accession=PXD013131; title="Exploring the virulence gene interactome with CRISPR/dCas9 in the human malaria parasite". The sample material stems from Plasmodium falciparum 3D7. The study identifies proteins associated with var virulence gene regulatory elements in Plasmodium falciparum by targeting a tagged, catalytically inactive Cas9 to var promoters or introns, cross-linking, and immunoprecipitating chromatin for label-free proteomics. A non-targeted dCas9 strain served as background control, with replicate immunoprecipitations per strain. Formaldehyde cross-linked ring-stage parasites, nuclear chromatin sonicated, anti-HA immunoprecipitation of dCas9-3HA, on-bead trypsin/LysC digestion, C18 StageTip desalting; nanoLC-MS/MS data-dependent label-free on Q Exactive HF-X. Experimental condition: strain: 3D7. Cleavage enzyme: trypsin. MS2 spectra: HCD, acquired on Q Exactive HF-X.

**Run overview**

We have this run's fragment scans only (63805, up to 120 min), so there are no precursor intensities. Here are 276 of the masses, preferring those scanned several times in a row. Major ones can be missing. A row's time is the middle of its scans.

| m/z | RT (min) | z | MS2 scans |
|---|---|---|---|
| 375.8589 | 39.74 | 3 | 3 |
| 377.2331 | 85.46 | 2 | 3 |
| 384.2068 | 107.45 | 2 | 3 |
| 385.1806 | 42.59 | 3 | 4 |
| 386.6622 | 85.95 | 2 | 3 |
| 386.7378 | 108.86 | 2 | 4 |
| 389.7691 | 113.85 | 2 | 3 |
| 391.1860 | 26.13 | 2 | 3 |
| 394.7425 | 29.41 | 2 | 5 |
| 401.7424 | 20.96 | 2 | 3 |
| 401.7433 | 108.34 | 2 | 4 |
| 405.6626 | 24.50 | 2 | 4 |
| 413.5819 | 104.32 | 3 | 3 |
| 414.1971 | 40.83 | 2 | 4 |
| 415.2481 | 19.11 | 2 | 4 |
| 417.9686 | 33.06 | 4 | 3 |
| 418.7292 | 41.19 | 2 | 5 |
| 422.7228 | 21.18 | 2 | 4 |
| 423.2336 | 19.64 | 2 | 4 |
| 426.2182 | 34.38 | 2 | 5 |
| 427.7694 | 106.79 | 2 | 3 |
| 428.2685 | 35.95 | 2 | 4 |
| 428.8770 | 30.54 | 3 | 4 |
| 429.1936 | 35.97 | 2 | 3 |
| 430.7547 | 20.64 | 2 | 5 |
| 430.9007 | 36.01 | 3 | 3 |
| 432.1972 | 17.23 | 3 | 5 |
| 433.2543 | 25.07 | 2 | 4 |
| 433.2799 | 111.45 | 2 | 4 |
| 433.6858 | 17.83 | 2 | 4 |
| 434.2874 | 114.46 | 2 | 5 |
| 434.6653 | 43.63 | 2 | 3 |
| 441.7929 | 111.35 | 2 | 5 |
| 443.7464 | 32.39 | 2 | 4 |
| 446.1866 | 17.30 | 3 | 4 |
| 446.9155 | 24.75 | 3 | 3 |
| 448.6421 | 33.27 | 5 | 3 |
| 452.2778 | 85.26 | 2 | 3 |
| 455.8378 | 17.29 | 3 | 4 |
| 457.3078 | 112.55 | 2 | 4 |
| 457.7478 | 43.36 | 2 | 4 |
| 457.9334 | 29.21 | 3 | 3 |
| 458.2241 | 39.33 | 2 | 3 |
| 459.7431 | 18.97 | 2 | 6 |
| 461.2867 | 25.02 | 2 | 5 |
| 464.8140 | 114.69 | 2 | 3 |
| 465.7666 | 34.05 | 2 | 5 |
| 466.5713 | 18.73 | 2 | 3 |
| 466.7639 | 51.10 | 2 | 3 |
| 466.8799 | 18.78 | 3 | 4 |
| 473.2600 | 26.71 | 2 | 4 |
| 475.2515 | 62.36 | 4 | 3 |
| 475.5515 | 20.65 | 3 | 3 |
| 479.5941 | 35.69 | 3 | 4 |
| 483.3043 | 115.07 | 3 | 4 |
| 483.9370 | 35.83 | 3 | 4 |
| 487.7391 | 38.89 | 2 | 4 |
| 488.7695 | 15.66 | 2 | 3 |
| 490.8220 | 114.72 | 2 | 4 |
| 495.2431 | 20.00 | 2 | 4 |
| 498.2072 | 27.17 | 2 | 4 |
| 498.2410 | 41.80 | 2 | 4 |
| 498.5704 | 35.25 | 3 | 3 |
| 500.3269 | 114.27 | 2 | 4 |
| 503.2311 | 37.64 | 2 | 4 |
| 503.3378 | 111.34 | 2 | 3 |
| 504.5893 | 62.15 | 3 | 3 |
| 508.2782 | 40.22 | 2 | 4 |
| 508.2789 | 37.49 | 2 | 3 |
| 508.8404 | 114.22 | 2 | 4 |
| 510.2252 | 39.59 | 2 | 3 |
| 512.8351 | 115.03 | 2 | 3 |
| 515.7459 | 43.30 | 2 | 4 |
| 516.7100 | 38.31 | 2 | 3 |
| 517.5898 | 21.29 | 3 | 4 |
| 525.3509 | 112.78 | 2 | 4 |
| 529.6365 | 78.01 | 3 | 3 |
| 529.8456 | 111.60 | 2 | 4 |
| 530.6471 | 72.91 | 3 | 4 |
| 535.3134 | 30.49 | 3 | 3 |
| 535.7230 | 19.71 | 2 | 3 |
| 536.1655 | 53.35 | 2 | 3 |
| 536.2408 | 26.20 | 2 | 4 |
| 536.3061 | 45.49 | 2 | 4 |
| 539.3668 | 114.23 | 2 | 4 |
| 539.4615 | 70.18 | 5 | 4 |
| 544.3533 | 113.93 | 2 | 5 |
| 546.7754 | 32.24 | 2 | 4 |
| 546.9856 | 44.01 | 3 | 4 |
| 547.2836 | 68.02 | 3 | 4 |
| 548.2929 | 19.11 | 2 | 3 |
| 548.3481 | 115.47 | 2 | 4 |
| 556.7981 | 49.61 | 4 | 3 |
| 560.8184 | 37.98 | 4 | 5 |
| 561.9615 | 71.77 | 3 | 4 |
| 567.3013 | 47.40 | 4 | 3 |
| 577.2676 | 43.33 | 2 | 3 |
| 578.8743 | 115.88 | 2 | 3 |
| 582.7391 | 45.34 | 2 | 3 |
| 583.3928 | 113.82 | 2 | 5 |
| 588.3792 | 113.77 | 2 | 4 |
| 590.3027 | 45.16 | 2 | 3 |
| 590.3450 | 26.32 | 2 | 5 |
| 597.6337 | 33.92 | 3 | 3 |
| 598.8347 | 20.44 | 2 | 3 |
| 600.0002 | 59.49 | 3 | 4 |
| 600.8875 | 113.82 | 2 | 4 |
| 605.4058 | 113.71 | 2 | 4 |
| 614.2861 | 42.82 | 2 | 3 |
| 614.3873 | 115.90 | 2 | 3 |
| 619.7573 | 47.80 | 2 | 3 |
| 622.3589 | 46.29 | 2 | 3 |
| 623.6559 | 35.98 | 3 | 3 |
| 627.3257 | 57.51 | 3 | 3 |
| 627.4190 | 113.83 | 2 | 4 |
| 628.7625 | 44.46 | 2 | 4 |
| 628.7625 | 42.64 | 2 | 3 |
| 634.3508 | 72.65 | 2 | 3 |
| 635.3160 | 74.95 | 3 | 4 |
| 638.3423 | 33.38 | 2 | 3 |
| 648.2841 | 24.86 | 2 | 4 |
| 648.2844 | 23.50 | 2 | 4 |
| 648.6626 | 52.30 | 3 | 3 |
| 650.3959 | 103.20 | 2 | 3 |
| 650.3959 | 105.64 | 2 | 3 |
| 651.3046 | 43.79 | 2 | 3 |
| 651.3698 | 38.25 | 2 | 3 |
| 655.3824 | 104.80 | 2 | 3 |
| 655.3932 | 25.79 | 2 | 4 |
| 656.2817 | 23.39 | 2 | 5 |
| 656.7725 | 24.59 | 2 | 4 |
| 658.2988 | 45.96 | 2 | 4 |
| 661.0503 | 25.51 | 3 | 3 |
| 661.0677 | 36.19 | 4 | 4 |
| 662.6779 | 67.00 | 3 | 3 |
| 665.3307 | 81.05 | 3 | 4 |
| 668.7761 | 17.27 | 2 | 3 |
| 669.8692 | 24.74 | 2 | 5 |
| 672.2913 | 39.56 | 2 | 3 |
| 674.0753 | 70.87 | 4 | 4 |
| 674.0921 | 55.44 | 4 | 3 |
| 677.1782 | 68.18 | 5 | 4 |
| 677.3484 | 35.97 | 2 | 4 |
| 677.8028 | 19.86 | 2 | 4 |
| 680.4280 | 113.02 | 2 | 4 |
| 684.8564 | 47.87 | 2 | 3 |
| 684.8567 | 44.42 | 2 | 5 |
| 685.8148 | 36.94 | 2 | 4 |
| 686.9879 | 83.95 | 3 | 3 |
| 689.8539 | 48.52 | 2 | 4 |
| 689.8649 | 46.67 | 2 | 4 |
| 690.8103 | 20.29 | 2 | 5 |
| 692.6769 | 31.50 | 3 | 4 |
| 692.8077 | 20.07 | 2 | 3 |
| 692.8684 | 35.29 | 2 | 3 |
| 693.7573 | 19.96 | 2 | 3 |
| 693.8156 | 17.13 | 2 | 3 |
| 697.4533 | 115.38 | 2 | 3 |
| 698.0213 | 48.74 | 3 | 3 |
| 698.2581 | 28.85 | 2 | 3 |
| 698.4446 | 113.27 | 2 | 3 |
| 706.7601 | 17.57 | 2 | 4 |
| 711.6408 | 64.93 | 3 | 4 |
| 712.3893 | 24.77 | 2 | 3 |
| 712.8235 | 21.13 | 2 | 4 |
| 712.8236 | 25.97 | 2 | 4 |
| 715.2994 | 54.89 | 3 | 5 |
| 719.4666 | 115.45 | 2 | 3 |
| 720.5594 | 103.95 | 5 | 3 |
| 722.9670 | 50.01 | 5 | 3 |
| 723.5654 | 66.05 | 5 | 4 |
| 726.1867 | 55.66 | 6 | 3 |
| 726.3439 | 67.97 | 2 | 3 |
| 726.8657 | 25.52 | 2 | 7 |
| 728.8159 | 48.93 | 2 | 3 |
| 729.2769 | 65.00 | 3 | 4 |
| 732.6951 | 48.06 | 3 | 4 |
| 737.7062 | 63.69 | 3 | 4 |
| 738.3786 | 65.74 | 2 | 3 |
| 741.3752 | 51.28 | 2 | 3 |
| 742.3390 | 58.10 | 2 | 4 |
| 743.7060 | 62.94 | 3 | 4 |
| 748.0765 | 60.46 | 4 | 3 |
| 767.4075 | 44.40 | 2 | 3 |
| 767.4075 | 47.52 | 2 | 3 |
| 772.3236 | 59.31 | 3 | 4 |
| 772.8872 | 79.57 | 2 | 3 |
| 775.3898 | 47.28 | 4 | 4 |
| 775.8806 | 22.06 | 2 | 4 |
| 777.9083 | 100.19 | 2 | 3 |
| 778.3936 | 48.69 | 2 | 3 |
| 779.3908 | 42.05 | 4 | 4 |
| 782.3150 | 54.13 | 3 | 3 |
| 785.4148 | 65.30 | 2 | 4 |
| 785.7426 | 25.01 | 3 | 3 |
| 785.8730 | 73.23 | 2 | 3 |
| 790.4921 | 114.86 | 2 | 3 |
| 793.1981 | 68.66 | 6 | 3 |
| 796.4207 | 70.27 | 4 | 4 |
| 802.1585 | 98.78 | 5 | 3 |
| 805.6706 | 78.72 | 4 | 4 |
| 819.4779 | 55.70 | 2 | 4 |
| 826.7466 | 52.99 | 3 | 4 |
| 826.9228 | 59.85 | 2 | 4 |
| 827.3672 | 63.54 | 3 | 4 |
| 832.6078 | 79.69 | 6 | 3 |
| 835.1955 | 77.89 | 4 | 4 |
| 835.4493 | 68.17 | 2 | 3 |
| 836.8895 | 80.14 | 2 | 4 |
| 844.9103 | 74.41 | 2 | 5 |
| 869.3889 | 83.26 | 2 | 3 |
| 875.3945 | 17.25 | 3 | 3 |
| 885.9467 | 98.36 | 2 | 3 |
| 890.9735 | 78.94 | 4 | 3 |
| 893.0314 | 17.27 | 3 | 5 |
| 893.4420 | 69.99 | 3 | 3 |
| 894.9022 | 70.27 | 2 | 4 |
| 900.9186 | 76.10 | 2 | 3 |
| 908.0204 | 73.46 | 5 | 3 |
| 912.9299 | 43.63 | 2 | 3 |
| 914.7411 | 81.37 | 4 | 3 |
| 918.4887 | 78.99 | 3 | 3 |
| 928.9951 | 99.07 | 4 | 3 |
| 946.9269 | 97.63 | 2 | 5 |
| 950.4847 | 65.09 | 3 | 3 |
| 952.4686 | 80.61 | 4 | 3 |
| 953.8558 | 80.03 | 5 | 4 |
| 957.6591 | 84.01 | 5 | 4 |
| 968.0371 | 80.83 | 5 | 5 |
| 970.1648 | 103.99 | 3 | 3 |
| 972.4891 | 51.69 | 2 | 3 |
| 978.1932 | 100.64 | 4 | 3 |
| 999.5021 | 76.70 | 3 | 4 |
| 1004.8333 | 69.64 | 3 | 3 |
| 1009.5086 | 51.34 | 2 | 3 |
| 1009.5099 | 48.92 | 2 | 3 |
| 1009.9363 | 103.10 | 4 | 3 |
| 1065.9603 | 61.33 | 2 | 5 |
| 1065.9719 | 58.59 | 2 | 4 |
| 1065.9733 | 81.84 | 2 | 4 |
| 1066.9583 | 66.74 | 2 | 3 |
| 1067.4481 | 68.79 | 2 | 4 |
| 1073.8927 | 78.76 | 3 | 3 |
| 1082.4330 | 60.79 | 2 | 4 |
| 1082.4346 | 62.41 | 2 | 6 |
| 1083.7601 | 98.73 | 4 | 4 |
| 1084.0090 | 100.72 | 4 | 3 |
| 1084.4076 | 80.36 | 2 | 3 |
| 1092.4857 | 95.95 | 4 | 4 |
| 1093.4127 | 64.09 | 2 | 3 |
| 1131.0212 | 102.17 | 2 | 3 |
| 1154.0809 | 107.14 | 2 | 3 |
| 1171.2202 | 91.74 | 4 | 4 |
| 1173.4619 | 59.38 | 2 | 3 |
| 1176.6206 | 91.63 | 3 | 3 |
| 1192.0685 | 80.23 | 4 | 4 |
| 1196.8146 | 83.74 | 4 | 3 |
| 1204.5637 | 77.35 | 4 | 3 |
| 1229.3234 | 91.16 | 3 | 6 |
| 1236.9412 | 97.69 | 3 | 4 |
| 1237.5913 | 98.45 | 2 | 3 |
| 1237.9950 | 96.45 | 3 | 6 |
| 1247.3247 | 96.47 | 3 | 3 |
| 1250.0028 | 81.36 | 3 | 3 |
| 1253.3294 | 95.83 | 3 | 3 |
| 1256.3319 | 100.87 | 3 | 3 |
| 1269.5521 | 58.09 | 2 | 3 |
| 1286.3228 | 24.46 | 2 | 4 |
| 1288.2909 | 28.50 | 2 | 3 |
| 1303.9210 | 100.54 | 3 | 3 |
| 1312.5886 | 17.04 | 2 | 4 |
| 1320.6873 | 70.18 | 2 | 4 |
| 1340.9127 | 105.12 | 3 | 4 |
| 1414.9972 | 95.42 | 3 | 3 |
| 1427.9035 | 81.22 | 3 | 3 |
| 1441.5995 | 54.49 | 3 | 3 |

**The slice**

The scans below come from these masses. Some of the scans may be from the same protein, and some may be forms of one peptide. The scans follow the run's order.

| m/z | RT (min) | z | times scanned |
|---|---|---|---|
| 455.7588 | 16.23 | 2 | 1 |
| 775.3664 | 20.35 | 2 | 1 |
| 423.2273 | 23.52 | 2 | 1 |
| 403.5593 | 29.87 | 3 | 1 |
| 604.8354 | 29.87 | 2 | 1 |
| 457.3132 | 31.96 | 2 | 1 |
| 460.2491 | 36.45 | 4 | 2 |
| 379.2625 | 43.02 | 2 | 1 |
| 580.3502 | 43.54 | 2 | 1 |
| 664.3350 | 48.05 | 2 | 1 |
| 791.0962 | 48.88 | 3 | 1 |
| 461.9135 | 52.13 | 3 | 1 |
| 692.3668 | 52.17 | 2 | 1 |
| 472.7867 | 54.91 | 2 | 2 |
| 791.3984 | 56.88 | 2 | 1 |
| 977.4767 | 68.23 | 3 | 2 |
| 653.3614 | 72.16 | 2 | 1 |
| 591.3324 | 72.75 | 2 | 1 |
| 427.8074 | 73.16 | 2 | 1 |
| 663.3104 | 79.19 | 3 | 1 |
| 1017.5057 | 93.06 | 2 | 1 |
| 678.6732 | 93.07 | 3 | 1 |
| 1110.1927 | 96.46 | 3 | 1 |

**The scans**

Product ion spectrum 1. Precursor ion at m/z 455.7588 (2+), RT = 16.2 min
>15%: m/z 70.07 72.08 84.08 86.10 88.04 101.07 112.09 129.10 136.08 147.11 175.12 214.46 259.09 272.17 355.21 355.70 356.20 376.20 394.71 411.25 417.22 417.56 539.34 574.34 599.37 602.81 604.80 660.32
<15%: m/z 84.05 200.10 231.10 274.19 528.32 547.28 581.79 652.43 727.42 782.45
Peak assignments: 72.08 (immonium V); 84.05 (immonium E-H2O); 84.08 (immonium K-NH3); 86.10 (immonium L/I); 112.09 (immonium R-NH3); 175.12 (y1); 231.10 (a2); 259.09 (b2); 274.19 (y2); 411.25 (y3); 539.34 (y4); 652.43 (y5)
Best hit: EEIKHVR (prob. 0.99)
From: DNA/RNA-binding protein ALBA4 (ALBA4, A0A5K1K8Y8)

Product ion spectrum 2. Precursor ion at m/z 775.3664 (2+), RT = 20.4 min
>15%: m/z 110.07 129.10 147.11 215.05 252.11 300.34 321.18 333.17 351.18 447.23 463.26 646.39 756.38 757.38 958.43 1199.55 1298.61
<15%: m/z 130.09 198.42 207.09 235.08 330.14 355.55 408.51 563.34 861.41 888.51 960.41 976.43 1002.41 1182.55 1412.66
Peak assignments: 110.07 (immonium H); 129.10 (y1-H2O); 130.09 (y1-NH3); 147.11 (y1); 235.08 (b2-NH3); 252.11 (b2); 321.18 (y3); 333.17 (b3-H2O); 351.18 (b3); 463.26 (y5); 958.43 (b8); 1199.55 (y11); 1298.61 (y12); 1412.66 (y13)
Best hit: HNVQNTTYEAASSK (prob. 0.99)
From: Leucine carboxyl methyltransferase 1 (PF3D7_1439700, Q8IL72)

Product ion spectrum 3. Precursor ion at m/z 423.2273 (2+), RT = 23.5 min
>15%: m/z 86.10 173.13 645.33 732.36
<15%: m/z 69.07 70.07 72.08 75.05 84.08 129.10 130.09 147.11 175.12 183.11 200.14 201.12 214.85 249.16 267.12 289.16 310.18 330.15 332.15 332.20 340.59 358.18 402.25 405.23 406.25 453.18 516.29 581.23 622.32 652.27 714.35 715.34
Peak assignments: 86.10 (immonium L/I); 173.13 (a2); 175.12 (y1); 183.11 (b2-H2O); 201.12 (b2); 289.16 (y2); 358.18 (y6-NH3^2); 402.25 (y3); 516.29 (y4); 645.33 (y5); 714.35 (y6-H2O); 715.34 (y6-NH3); 732.36 (y6)
Best hit: ISENLNR (prob. 0.99)
From: Merozoite surface protein MSA180 (PF3D7_1014100, Q8IJQ4)

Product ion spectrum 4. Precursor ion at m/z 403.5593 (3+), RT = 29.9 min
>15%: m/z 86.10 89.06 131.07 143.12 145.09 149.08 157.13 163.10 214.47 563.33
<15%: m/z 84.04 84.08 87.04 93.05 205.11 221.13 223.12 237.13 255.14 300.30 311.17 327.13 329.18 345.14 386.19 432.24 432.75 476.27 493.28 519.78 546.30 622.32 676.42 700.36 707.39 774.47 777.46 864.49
Peak assignments: 84.08 (immonium K-NH3); 86.10 (immonium L/I); 143.12 (a2); 432.75 (y7^2); 476.27 (y8^2); 519.78 (y9^2); 546.30 (y4-NH3); 563.33 (y4); 676.42 (y5); 777.46 (y6); 864.49 (y7)
Best hit: GISSSTLPYKR (prob. 0.99)
From: 40S ribosomal protein S15 (PF3D7_1358800, Q8IDB0)

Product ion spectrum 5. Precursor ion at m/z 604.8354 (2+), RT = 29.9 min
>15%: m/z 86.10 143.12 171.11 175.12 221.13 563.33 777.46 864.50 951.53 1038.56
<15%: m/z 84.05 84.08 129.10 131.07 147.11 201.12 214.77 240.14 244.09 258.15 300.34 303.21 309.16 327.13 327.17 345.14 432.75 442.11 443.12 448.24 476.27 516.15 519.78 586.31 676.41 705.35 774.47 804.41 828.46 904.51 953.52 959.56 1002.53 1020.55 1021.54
Same neutral mass as scan 4, in a different charge state and at about the same time. Recurring here: that scan's y4, y5, y6, y7, y7^2, y8^2 and y9^2.
Peak assignments: 84.08 (immonium K-NH3); 86.10 (immonium L/I); 143.12 (a2); 171.11 (b2); 175.12 (y1); 201.12 (int. IS); 240.14 (b3-H2O); 258.15 (b3); 303.21 (y2); 327.17 (b4-H2O); 432.75 (y7^2); 476.27 (y8^2); 519.78 (y9^2); 563.33 (y4); 676.41 (y5); 777.46 (y6); 864.50 (y7); 951.53 (y8); 1020.55 (y9-H2O); 1021.54 (y9-NH3); 1038.56 (y9)
Best hit: GISSSTLPYKR (prob. 0.99)
From: 40S ribosomal protein S15 (PF3D7_1358800, Q8IDB0)

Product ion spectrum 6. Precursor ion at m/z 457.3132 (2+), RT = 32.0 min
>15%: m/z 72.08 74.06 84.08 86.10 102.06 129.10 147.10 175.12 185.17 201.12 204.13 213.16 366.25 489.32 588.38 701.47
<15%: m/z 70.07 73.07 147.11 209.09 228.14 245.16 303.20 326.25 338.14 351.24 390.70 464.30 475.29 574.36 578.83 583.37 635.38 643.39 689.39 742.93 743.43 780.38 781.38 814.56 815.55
Peak assignments: 72.08 (immonium V); 84.08 (immonium K-NH3); 86.10 (immonium L/I); 175.12 (y1); 185.17 (a2); 213.16 (b2); 245.16 (y4^2); 326.25 (b3); 351.24 (y6^2); 489.32 (y4); 588.38 (y5); 701.47 (y6); 814.56 (y7)
Best hit: VLLVSVKR (prob. 0.98)
From: DNA/RNA-binding protein ALBA4 (ALBA4, A0A5K1K8Y8)

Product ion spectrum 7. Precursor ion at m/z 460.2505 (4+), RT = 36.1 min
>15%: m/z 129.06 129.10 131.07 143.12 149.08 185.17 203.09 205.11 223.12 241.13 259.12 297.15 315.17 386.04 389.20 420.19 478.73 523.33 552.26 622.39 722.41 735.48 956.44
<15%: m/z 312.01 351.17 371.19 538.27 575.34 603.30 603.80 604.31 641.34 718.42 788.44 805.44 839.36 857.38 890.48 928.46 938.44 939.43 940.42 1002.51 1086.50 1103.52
Peak assignments: 129.10 (y1-H2O); 420.19 (b9-H2O^2); 478.73 (b10^2); 523.33 (y4); 552.26 (b11^2); 622.39 (y5); 735.48 (y6); 839.36 (b9-H2O); 857.38 (b9); 938.44 (b10-H2O); 939.43 (b10-NH3); 956.44 (b10); 1086.50 (b11-NH3); 1103.52 (b11)
Best hit: KGSDHSTGSVFIVTFKK (prob. 0.90)
From: DNA/RNA-binding protein ALBA4 (ALBA4, A0A5K1K8Y8)

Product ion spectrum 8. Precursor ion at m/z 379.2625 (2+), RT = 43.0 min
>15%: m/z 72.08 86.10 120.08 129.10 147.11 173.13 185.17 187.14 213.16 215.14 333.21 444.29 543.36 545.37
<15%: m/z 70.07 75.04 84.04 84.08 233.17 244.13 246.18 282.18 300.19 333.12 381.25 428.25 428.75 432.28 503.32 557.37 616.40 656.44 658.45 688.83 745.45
Compared with scan 6, the neutral mass is about 156.10 Da lighter. Recurring here: that scan's b2. Moved by the same mass: scan 6's y4 to 333.21 (y3 here), y5 to 432.28 (y4 here), y6 to 545.37 (y5 here), y7 to 658.45 (y6 here).
Peak assignments: 72.08 (immonium V); 84.08 (immonium K-NH3); 86.10 (immonium L/I); 129.10 (y1-H2O); 147.11 (y1); 185.17 (a2); 213.16 (b2); 246.18 (y2); 282.18 (int. LVS-H2O); 300.19 (int. LVS); 333.21 (y3); 432.28 (y4); 545.37 (y5); 658.45 (y6)
Best hit: VLLVSVK (prob. 0.99)
From: DNA/RNA-binding protein ALBA4 (ALBA4, A0A5K1K8Y8)

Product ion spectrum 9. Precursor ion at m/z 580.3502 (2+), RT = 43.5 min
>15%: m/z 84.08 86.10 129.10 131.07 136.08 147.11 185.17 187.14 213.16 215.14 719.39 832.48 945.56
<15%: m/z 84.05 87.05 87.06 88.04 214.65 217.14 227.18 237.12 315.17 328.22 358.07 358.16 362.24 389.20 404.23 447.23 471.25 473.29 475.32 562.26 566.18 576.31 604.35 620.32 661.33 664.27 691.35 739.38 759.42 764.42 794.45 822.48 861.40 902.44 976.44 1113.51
Peak assignments: 84.05 (immonium E-H2O); 84.08 (immonium K-NH3); 86.10 (immonium L/I); 88.04 (immonium D); 129.10 (y1-H2O); 147.11 (y1); 187.14 (a2); 215.14 (b2); 227.18 (int. II); 328.22 (b3); 358.16 (int. IDE); 362.24 (y3); 471.25 (int. IIDE); 473.29 (y8^2); 475.32 (y4); 719.39 (y6); 832.48 (y7); 945.56 (y8)
Best hit: TIIIDEIKSK (prob. 0.99)
From: Merozoite surface protein MSA180 (PF3D7_1014100, Q8IJQ4)

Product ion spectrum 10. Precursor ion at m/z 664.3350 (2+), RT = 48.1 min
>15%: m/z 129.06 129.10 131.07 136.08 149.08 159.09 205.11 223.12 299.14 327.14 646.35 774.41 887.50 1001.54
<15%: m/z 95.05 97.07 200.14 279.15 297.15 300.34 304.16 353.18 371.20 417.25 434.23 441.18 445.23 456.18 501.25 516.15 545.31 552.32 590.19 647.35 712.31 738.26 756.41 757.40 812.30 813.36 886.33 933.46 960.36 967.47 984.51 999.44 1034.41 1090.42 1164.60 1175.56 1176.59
Peak assignments: 136.08 (immonium Y); 299.14 (a2); 304.16 (y2); 327.14 (b2); 353.18 (int. QLE-H2O); 371.20 (int. QLE); 417.25 (y3); 441.18 (b3); 545.31 (y4); 646.35 (y5); 756.41 (y6-H2O); 757.40 (y6-NH3); 774.41 (y6); 887.50 (y7); 984.51 (y8-NH3); 1001.54 (y8); 1164.60 (y9)
Best hit: YYNLQTQLER (prob. 0.99)
From: Leucine carboxyl methyltransferase 1 (PF3D7_1439700, Q8IL72)

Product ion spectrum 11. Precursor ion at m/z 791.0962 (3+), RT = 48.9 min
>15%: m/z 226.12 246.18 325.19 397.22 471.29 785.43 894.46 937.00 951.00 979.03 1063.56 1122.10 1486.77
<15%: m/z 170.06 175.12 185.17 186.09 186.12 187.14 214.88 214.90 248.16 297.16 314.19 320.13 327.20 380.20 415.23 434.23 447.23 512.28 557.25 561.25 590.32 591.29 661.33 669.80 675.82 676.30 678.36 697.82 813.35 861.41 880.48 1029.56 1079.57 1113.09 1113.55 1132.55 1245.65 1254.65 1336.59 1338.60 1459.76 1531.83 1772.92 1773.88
Peak assignments: 186.09 (int. GQ); 186.12 (b2); 226.12 (int. PQ); 246.18 (y2); 297.16 (b3-NH3); 314.19 (b3); 325.19 (int. PQV); 397.22 (b4-H2O); 415.23 (b4); 471.29 (y4); 512.28 (b5); 785.43 (parent-NH3^3); 894.46 (b17^2); 951.00 (b18^2); 979.03 (y18^2); 1029.56 (y19^2); 1063.56 (b20^2); 1113.09 (b21^2); 1122.10 (y21^2); 1531.83 (y14)
Best hit: KGQTPSQIGATLRDNYGIPQVK (prob. 0.90)
From: 40S ribosomal protein S15 (PF3D7_1358800, Q8IDB0)

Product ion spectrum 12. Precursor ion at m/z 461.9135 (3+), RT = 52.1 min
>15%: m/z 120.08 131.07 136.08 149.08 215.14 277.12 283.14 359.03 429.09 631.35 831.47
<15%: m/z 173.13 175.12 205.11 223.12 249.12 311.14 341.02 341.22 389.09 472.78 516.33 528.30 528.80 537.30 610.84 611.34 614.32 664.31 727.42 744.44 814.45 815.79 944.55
Peak assignments: 120.08 (immonium F); 136.08 (immonium Y); 175.12 (y1); 249.12 (int. FE-CO); 277.12 (int. FE); 283.14 (a2); 311.14 (b2); 472.78 (y8^2); 516.33 (y4); 528.30 (y9-H2O^2); 528.80 (y9-H2O^2 13C); 537.30 (y9^2); 610.84 (y10^2); 611.34 (y10^2 13C); 614.32 (y5-NH3); 631.35 (y5); 744.44 (y6); 814.45 (y7-NH3); 831.47 (y7); 944.55 (y8)
Best hit: YFELSLDNKVR (prob. 0.99)
From: Inner membrane complex sub-compartment protein 3 (PF3D7_1460600, Q8IKM6)

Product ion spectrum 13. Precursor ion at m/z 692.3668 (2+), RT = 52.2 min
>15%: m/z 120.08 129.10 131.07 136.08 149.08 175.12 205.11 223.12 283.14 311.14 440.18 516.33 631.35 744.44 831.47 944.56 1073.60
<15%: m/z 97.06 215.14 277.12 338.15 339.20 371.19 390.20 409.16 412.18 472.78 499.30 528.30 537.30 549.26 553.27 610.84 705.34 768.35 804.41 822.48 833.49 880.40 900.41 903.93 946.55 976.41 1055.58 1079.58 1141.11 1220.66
The same neutral mass as scan 12, at another charge and at about the same time. Shared peaks include scan 12's y4, y5, y6, y7, y8, y8^2, y9^2 and y10^2.
Peak assignments: 120.08 (immonium F); 136.08 (immonium Y); 175.12 (y1); 277.12 (int. FE); 283.14 (a2); 311.14 (b2); 390.20 (int. FEL); 440.18 (b3); 472.78 (y8^2); 499.30 (y4-NH3); 516.33 (y4); 528.30 (y9-H2O^2); 537.30 (y9^2); 553.27 (b4); 610.84 (y10^2); 631.35 (y5); 744.44 (y6); 831.47 (y7); 944.56 (y8); 1073.60 (y9); 1220.66 (y10)
Best hit: YFELSLDNKVR (prob. 0.99)
From: Inner membrane complex sub-compartment protein 3 (PF3D7_1460600, Q8IKM6)

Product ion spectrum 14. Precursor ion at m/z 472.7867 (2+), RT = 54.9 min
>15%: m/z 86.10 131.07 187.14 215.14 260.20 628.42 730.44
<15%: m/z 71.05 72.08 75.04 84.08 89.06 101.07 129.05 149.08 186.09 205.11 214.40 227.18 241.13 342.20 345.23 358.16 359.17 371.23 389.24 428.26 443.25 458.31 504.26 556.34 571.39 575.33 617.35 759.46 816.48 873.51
Relative to scan 9, this peptide measures about 215.13 Da lighter. The peaks in common include that scan's b2. Shifted by that mass: that scan's y4 to 260.20 (y2 here), y6 to 504.26 (y4 here), y7 to 617.35 (y5 here), y8 to 730.44 (y6 here).
Peak assignments: 84.08 (immonium K-NH3); 86.10 (immonium L/I); 187.14 (a2); 215.14 (b2); 227.18 (int. II); 260.20 (y2); 342.20 (int. IID); 358.16 (int. IDE); 371.23 (y3-H2O); 389.24 (y3); 504.26 (y4); 556.34 (b5); 617.35 (y5); 730.44 (y6)
Best hit: TIIIDEIK (prob. 0.99)
From: Merozoite surface protein MSA180 (PF3D7_1014100, Q8IJQ4)

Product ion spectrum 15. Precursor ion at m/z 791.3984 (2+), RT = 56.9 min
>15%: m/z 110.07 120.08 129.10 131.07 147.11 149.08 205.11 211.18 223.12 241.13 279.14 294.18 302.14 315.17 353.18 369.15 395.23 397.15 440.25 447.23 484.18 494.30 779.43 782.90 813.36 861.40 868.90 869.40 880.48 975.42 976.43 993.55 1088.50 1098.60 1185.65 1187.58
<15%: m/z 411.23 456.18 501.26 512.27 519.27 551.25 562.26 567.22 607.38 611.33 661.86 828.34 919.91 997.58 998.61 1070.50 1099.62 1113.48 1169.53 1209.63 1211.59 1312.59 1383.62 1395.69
Peak assignments: 110.07 (immonium H); 120.08 (immonium F); 129.10 (y1-H2O); 147.11 (y1); 294.18 (y2); 369.15 (a4); 395.23 (y3); 397.15 (b4); 456.18 (a5); 484.18 (b5); 494.30 (y4); 567.22 (b6-H2O); 607.38 (y5); 661.86 (y12^2); 782.90 (parent-NH3^2); 828.34 (b9); 975.42 (b10); 997.58 (y9); 1070.50 (b11-H2O); 1088.50 (b11); 1098.60 (y10); 1185.65 (y11); 1187.58 (b12)
Best hit: GSDHSTGSVFIVTFK (prob. 0.99)
From: DNA/RNA-binding protein ALBA4 (ALBA4, A0A5K1K8Y8)

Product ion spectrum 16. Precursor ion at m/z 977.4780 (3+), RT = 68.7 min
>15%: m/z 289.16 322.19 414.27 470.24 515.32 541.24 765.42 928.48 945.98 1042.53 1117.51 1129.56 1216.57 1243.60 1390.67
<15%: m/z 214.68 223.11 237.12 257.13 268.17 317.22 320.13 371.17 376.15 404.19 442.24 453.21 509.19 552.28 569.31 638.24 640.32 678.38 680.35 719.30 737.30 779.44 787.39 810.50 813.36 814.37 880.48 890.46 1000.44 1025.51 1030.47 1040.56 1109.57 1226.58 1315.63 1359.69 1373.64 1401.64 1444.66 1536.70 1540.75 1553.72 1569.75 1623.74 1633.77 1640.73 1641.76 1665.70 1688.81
Peak assignments: 257.13 (b3); 268.17 (int. PGL); 317.22 (y3); 371.17 (b4); 414.27 (y4); 442.24 (a5); 453.21 (b5-NH3); 470.24 (b5); 515.32 (y5); 552.28 (b6-NH3); 569.31 (b6); 678.38 (y6); 680.35 (b13-H2O^2); 765.42 (y7); 810.50 (b8); 928.48 (y8); 1040.56 (b10); 1042.53 (y9); 1117.51 (y19^2); 1129.56 (y10); 1226.58 (y11-NH3); 1243.60 (y11); 1359.69 (b13-H2O); 1373.64 (y12-NH3); 1390.67 (y12); 1536.70 (y13-NH3); 1540.75 (b14); 1553.72 (y13); 1623.74 (y14-NH3)
Best hit: NAANVVKIETSYSYFNSNYSYTPGLK (prob. 0.99)
From: DNA/RNA-binding protein ALBA4 (ALBA4, A0A5K1K8Y8)

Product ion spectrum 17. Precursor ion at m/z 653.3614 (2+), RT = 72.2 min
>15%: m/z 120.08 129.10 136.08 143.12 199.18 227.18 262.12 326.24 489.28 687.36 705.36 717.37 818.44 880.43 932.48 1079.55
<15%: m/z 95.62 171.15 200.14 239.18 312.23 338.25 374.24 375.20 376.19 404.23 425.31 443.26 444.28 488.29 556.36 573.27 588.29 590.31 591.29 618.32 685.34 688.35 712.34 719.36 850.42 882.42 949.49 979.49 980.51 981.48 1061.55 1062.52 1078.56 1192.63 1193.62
Peak assignments: 120.08 (immonium F); 199.18 (a2); 227.18 (b2); 262.12 (int. FN); 374.24 (b3); 375.20 (int. LFN); 376.19 (y3); 488.29 (b4); 489.28 (y4); 618.32 (y5); 705.36 (y6); 818.44 (y7); 932.48 (y8); 1062.52 (y9-NH3); 1079.55 (y9); 1192.63 (y10)
Best hit: LLFNISEISNR (prob. 0.99)
From: N-acetyltransferase, GNAT family, putative (PF3D7_1437000, Q8IL96)

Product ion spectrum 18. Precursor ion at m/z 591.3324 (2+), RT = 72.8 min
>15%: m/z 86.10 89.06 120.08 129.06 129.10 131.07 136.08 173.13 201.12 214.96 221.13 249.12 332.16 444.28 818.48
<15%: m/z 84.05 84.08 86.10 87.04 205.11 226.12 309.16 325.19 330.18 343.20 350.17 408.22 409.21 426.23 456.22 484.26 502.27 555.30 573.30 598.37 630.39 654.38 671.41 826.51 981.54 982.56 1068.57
Peak assignments: 84.08 (immonium K-NH3); 86.10 (immonium L/I); 120.08 (immonium F); 129.10 (y1-H2O); 136.08 (immonium Y); 173.13 (a2); 201.12 (b2); 325.19 (int. NLP); 444.28 (y4); 654.38 (y6-NH3); 671.41 (y6); 818.48 (y7); 981.54 (y8); 1068.57 (y9)
Best hit: LSYFNLPSLK (prob. 0.99)
From: Merozoite surface protein MSA180 (PF3D7_1014100, Q8IJQ4)

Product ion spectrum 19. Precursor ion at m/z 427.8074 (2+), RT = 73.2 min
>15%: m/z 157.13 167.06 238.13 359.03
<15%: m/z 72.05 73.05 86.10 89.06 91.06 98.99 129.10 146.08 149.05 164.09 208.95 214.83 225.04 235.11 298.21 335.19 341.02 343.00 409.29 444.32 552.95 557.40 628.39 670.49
Peak assignments: 86.10 (immonium L/I); 129.10 (y1-H2O); 157.13 (a2); 298.21 (b3); 444.32 (y4); 557.40 (y5); 670.49 (y6)
Best hit: AILLALLK (prob. 0.90)
From: Merozoite surface protein MSA180 (PF3D7_1014100, Q8IJQ4)

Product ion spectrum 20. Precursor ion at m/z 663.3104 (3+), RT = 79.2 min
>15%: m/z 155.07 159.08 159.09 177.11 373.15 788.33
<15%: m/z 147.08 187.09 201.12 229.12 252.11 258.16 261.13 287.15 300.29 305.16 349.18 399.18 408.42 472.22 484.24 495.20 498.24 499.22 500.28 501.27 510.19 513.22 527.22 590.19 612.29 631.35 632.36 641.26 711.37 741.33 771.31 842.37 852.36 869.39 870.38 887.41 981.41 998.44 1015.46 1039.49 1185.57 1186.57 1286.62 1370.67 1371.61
Peak assignments: 147.08 (y1); 159.08 (a2); 159.09 (immonium W); 201.12 (int. VE-CO); 229.12 (int. VE); 252.11 (int. NH); 373.15 (b3); 399.18 (int. FNH); 472.22 (b4); 495.20 (int. NHNE); 499.22 (y8-H2O^2); 510.19 (y4-NH3); 527.22 (y4); 641.26 (y5); 771.31 (y6-NH3); 788.33 (y6); 842.37 (b8-H2O); 869.39 (y7-H2O); 870.38 (y7-NH3); 887.41 (y7); 998.44 (y8-NH3); 1015.46 (y8); 1185.57 (y10); 1186.57 (y10 13C); 1286.62 (y11)
Best hit: DAWVETTGLQVFNHNEQ (prob. 0.99)
From: DNA/RNA-binding protein ALBA4 (ALBA4, A0A5K1K8Y8)

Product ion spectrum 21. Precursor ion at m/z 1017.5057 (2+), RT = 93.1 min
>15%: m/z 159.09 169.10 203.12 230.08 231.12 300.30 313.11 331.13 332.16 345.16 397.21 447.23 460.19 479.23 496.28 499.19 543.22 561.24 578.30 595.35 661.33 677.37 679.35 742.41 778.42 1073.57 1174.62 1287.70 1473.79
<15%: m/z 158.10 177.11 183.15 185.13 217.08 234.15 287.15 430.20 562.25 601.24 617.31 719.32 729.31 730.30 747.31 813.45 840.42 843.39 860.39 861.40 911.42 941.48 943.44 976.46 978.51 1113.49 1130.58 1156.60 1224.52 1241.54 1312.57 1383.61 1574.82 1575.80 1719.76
Peak assignments: 159.09 (immonium W); 203.12 (a2); 217.08 (int. DT); 230.08 (int. ND); 231.12 (b2); 234.15 (y2); 313.11 (int. NDT-H2O); 331.13 (int. NDT); 332.16 (int. PYA); 345.16 (b3); 397.21 (y3); 430.20 (int. VNDT); 460.19 (b4); 479.23 (int. PYAF); 496.28 (y4); 543.22 (b5-H2O); 561.24 (b5); 578.30 (int. PYAFV); 595.35 (y5); 677.37 (int. PYAFVV); 719.32 (a6); 729.31 (b6-H2O); 730.30 (b6-NH3); 742.41 (y6); 747.31 (b6); 813.45 (y7); 860.39 (b7); 861.40 (b7 13C); 943.44 (b8-H2O); 1073.57 (y9); 1156.60 (y10-H2O); 1174.62 (y10); 1287.70 (y11); 1473.79 (y12); 1574.82 (y13)
Best hit: MVNDTWITPYAFVVYSK (prob. 0.99)
From: Merozoite surface protein MSA180 (PF3D7_1014100, Q8IJQ4)

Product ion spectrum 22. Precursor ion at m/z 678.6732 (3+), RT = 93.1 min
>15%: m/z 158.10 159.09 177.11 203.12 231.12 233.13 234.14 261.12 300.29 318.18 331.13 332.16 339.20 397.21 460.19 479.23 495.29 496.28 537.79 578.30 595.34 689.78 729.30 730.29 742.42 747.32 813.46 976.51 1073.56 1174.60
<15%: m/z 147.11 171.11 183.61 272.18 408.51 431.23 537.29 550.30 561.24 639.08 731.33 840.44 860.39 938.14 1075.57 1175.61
Same neutral mass as scan 21, at another charge and at about the same time. Recurring here: that scan's y2, y3, y4, y5, y6, y7, y9 and y10.
Peak assignments: 147.11 (y1); 159.09 (immonium W); 203.12 (a2); 231.12 (b2); 233.13 (int. PY-CO); 234.14 (y2); 261.12 (int. PY); 318.18 (int. AFV); 331.13 (int. NDT); 332.16 (int. PYA); 397.21 (y3); 460.19 (b4); 479.23 (int. PYAF); 496.28 (y4); 537.29 (y9^2); 561.24 (b5); 578.30 (int. PYAFV); 595.34 (y5); 729.30 (b6-H2O); 730.29 (b6-NH3); 742.42 (y6); 747.32 (b6); 813.46 (y7); 860.39 (b7); 976.51 (y8); 1073.56 (y9); 1174.60 (y10)
Best hit: MVNDTWITPYAFVVYSK (prob. 0.99)
From: Merozoite surface protein MSA180 (PF3D7_1014100, Q8IJQ4)

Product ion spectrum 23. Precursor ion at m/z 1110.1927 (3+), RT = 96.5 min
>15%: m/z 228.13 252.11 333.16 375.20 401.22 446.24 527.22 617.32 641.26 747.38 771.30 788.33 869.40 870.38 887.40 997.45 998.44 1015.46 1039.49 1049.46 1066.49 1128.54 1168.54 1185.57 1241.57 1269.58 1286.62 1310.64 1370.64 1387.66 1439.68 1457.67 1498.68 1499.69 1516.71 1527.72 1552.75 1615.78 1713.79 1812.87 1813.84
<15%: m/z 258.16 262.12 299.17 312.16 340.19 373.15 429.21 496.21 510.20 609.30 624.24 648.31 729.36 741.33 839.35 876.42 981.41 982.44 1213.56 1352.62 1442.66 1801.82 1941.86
Relative to scan 20, the neutral mass is about 1340.65 Da heavier. The peaks in common include scan 20's y4, y5, y6, y7, y8, y10 and y11. Moved by the same mass: that scan's b3 to 1713.79 (b14 here), b4 to 1812.87 (b15 here).
Peak assignments: 228.13 (b2); 252.11 (int. NH); 262.12 (int. NF); 299.17 (int. GLQ); 333.16 (int. NFA); 373.15 (int. DAW); 375.20 (b3); 429.21 (b4-NH3); 446.24 (b4); 510.20 (y4-NH3); 527.22 (y4); 609.30 (b5); 624.24 (y5-NH3); 641.26 (y5); 771.30 (y6-NH3); 788.33 (y6); 869.40 (y7-H2O); 870.38 (y7-NH3); 887.40 (y7); 997.45 (y8-H2O); 998.44 (y8-NH3); 1015.46 (y8); 1049.46 (b9-NH3); 1066.49 (b9); 1128.54 (y9); 1168.54 (y10-NH3); 1185.57 (y10); 1213.56 (b10); 1269.58 (y11-NH3); 1286.62 (y11); 1370.64 (y12-NH3); 1387.66 (y12); 1498.68 (y13-H2O); 1499.69 (y13-NH3); 1516.71 (y13); 1527.72 (b13); 1615.78 (y14); 1713.79 (b14); 1812.87 (b15)
Best hit: LNFAYDENVFKDAWVETTGLQVFNHNEQ (prob. 0.99)
From: DNA/RNA-binding protein ALBA4 (ALBA4, A0A5K1K8Y8)

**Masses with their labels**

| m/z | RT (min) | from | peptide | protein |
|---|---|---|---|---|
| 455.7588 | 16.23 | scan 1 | EEIKHVR | ALBA4 |
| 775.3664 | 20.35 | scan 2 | HNVQNTTYEAASSK | Leucine carboxyl methyltransferase 1 (Q8IL72) |
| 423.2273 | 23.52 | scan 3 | ISENLNR | Merozoite surface protein MSA180 (Q8IJQ4) |
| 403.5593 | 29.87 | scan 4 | GISSSTLPYKR | 40S ribosomal protein S15 (Q8IDB0) |
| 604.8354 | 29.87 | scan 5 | GISSSTLPYKR | 40S ribosomal protein S15 (Q8IDB0) |
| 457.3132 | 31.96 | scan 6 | VLLVSVKR | ALBA4 |
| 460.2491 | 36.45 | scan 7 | KGSDHSTGSVFIVTFKK | ALBA4 |
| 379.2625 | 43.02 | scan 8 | VLLVSVK | ALBA4 |
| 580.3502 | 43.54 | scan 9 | TIIIDEIKSK | Merozoite surface protein MSA180 (Q8IJQ4) |
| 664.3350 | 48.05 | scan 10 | YYNLQTQLER | Leucine carboxyl methyltransferase 1 (Q8IL72) |
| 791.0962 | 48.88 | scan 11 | KGQTPSQIGATLRDNYGIPQVK | 40S ribosomal protein S15 (Q8IDB0) |
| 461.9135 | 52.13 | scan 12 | YFELSLDNKVR | Inner membrane complex sub-compartment protein 3 (Q8IKM6) |
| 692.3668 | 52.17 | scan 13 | YFELSLDNKVR | Inner membrane complex sub-compartment protein 3 (Q8IKM6) |
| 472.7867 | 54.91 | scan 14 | TIIIDEIK | Merozoite surface protein MSA180 (Q8IJQ4) |
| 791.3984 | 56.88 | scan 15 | GSDHSTGSVFIVTFK | ALBA4 |
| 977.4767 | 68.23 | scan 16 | NAANVVKIETSYSYFNSNYSYTPGLK | ALBA4 |
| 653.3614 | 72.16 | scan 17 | LLFNISEISNR | N-acetyltransferase, GNAT family, putative (Q8IL96) |
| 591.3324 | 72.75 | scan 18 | LSYFNLPSLK | Merozoite surface protein MSA180 (Q8IJQ4) |
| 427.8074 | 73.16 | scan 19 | AILLALLK | Merozoite surface protein MSA180 (Q8IJQ4) |
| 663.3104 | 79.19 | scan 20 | DAWVETTGLQVFNHNEQ | ALBA4 |
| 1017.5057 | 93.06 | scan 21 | MVNDTWITPYAFVVYSK | Merozoite surface protein MSA180 (Q8IJQ4) |
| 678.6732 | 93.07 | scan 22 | MVNDTWITPYAFVVYSK | Merozoite surface protein MSA180 (Q8IJQ4) |
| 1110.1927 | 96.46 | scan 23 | LNFAYDENVFKDAWVETTGLQVFNHNEQ | ALBA4 |

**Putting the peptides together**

- Scans 1, 6, 7, 8, 15, 16, 20 and 23: 8 peptides of DNA/RNA-binding protein ALBA4 (ALBA4, A0A5K1K8Y8). These scans cover residues 24-31, 74-99, 225-241, 295-301 and 345-372 of its 372 residues.
- Scans 2 and 10: 2 peptides of Leucine carboxyl methyltransferase 1 (PF3D7_1439700, Q8IL72). These scans cover residues 9-22 and 242-251 of its 327 residues.
- Scans 3, 9, 14, 18, 19, 21 and 22: 6 peptides of Merozoite surface protein MSA180 (PF3D7_1014100, Q8IJQ4). These scans cover residues 36-43, 765-774, 911-920, 1288-1304 and 1341-1347 of its 1455 residues.
- Scans 4, 5 and 11: 2 peptides of 40S ribosomal protein S15 (PF3D7_1358800, Q8IDB0). These scans cover residues 10-20 and 43-64 of its 151 residues.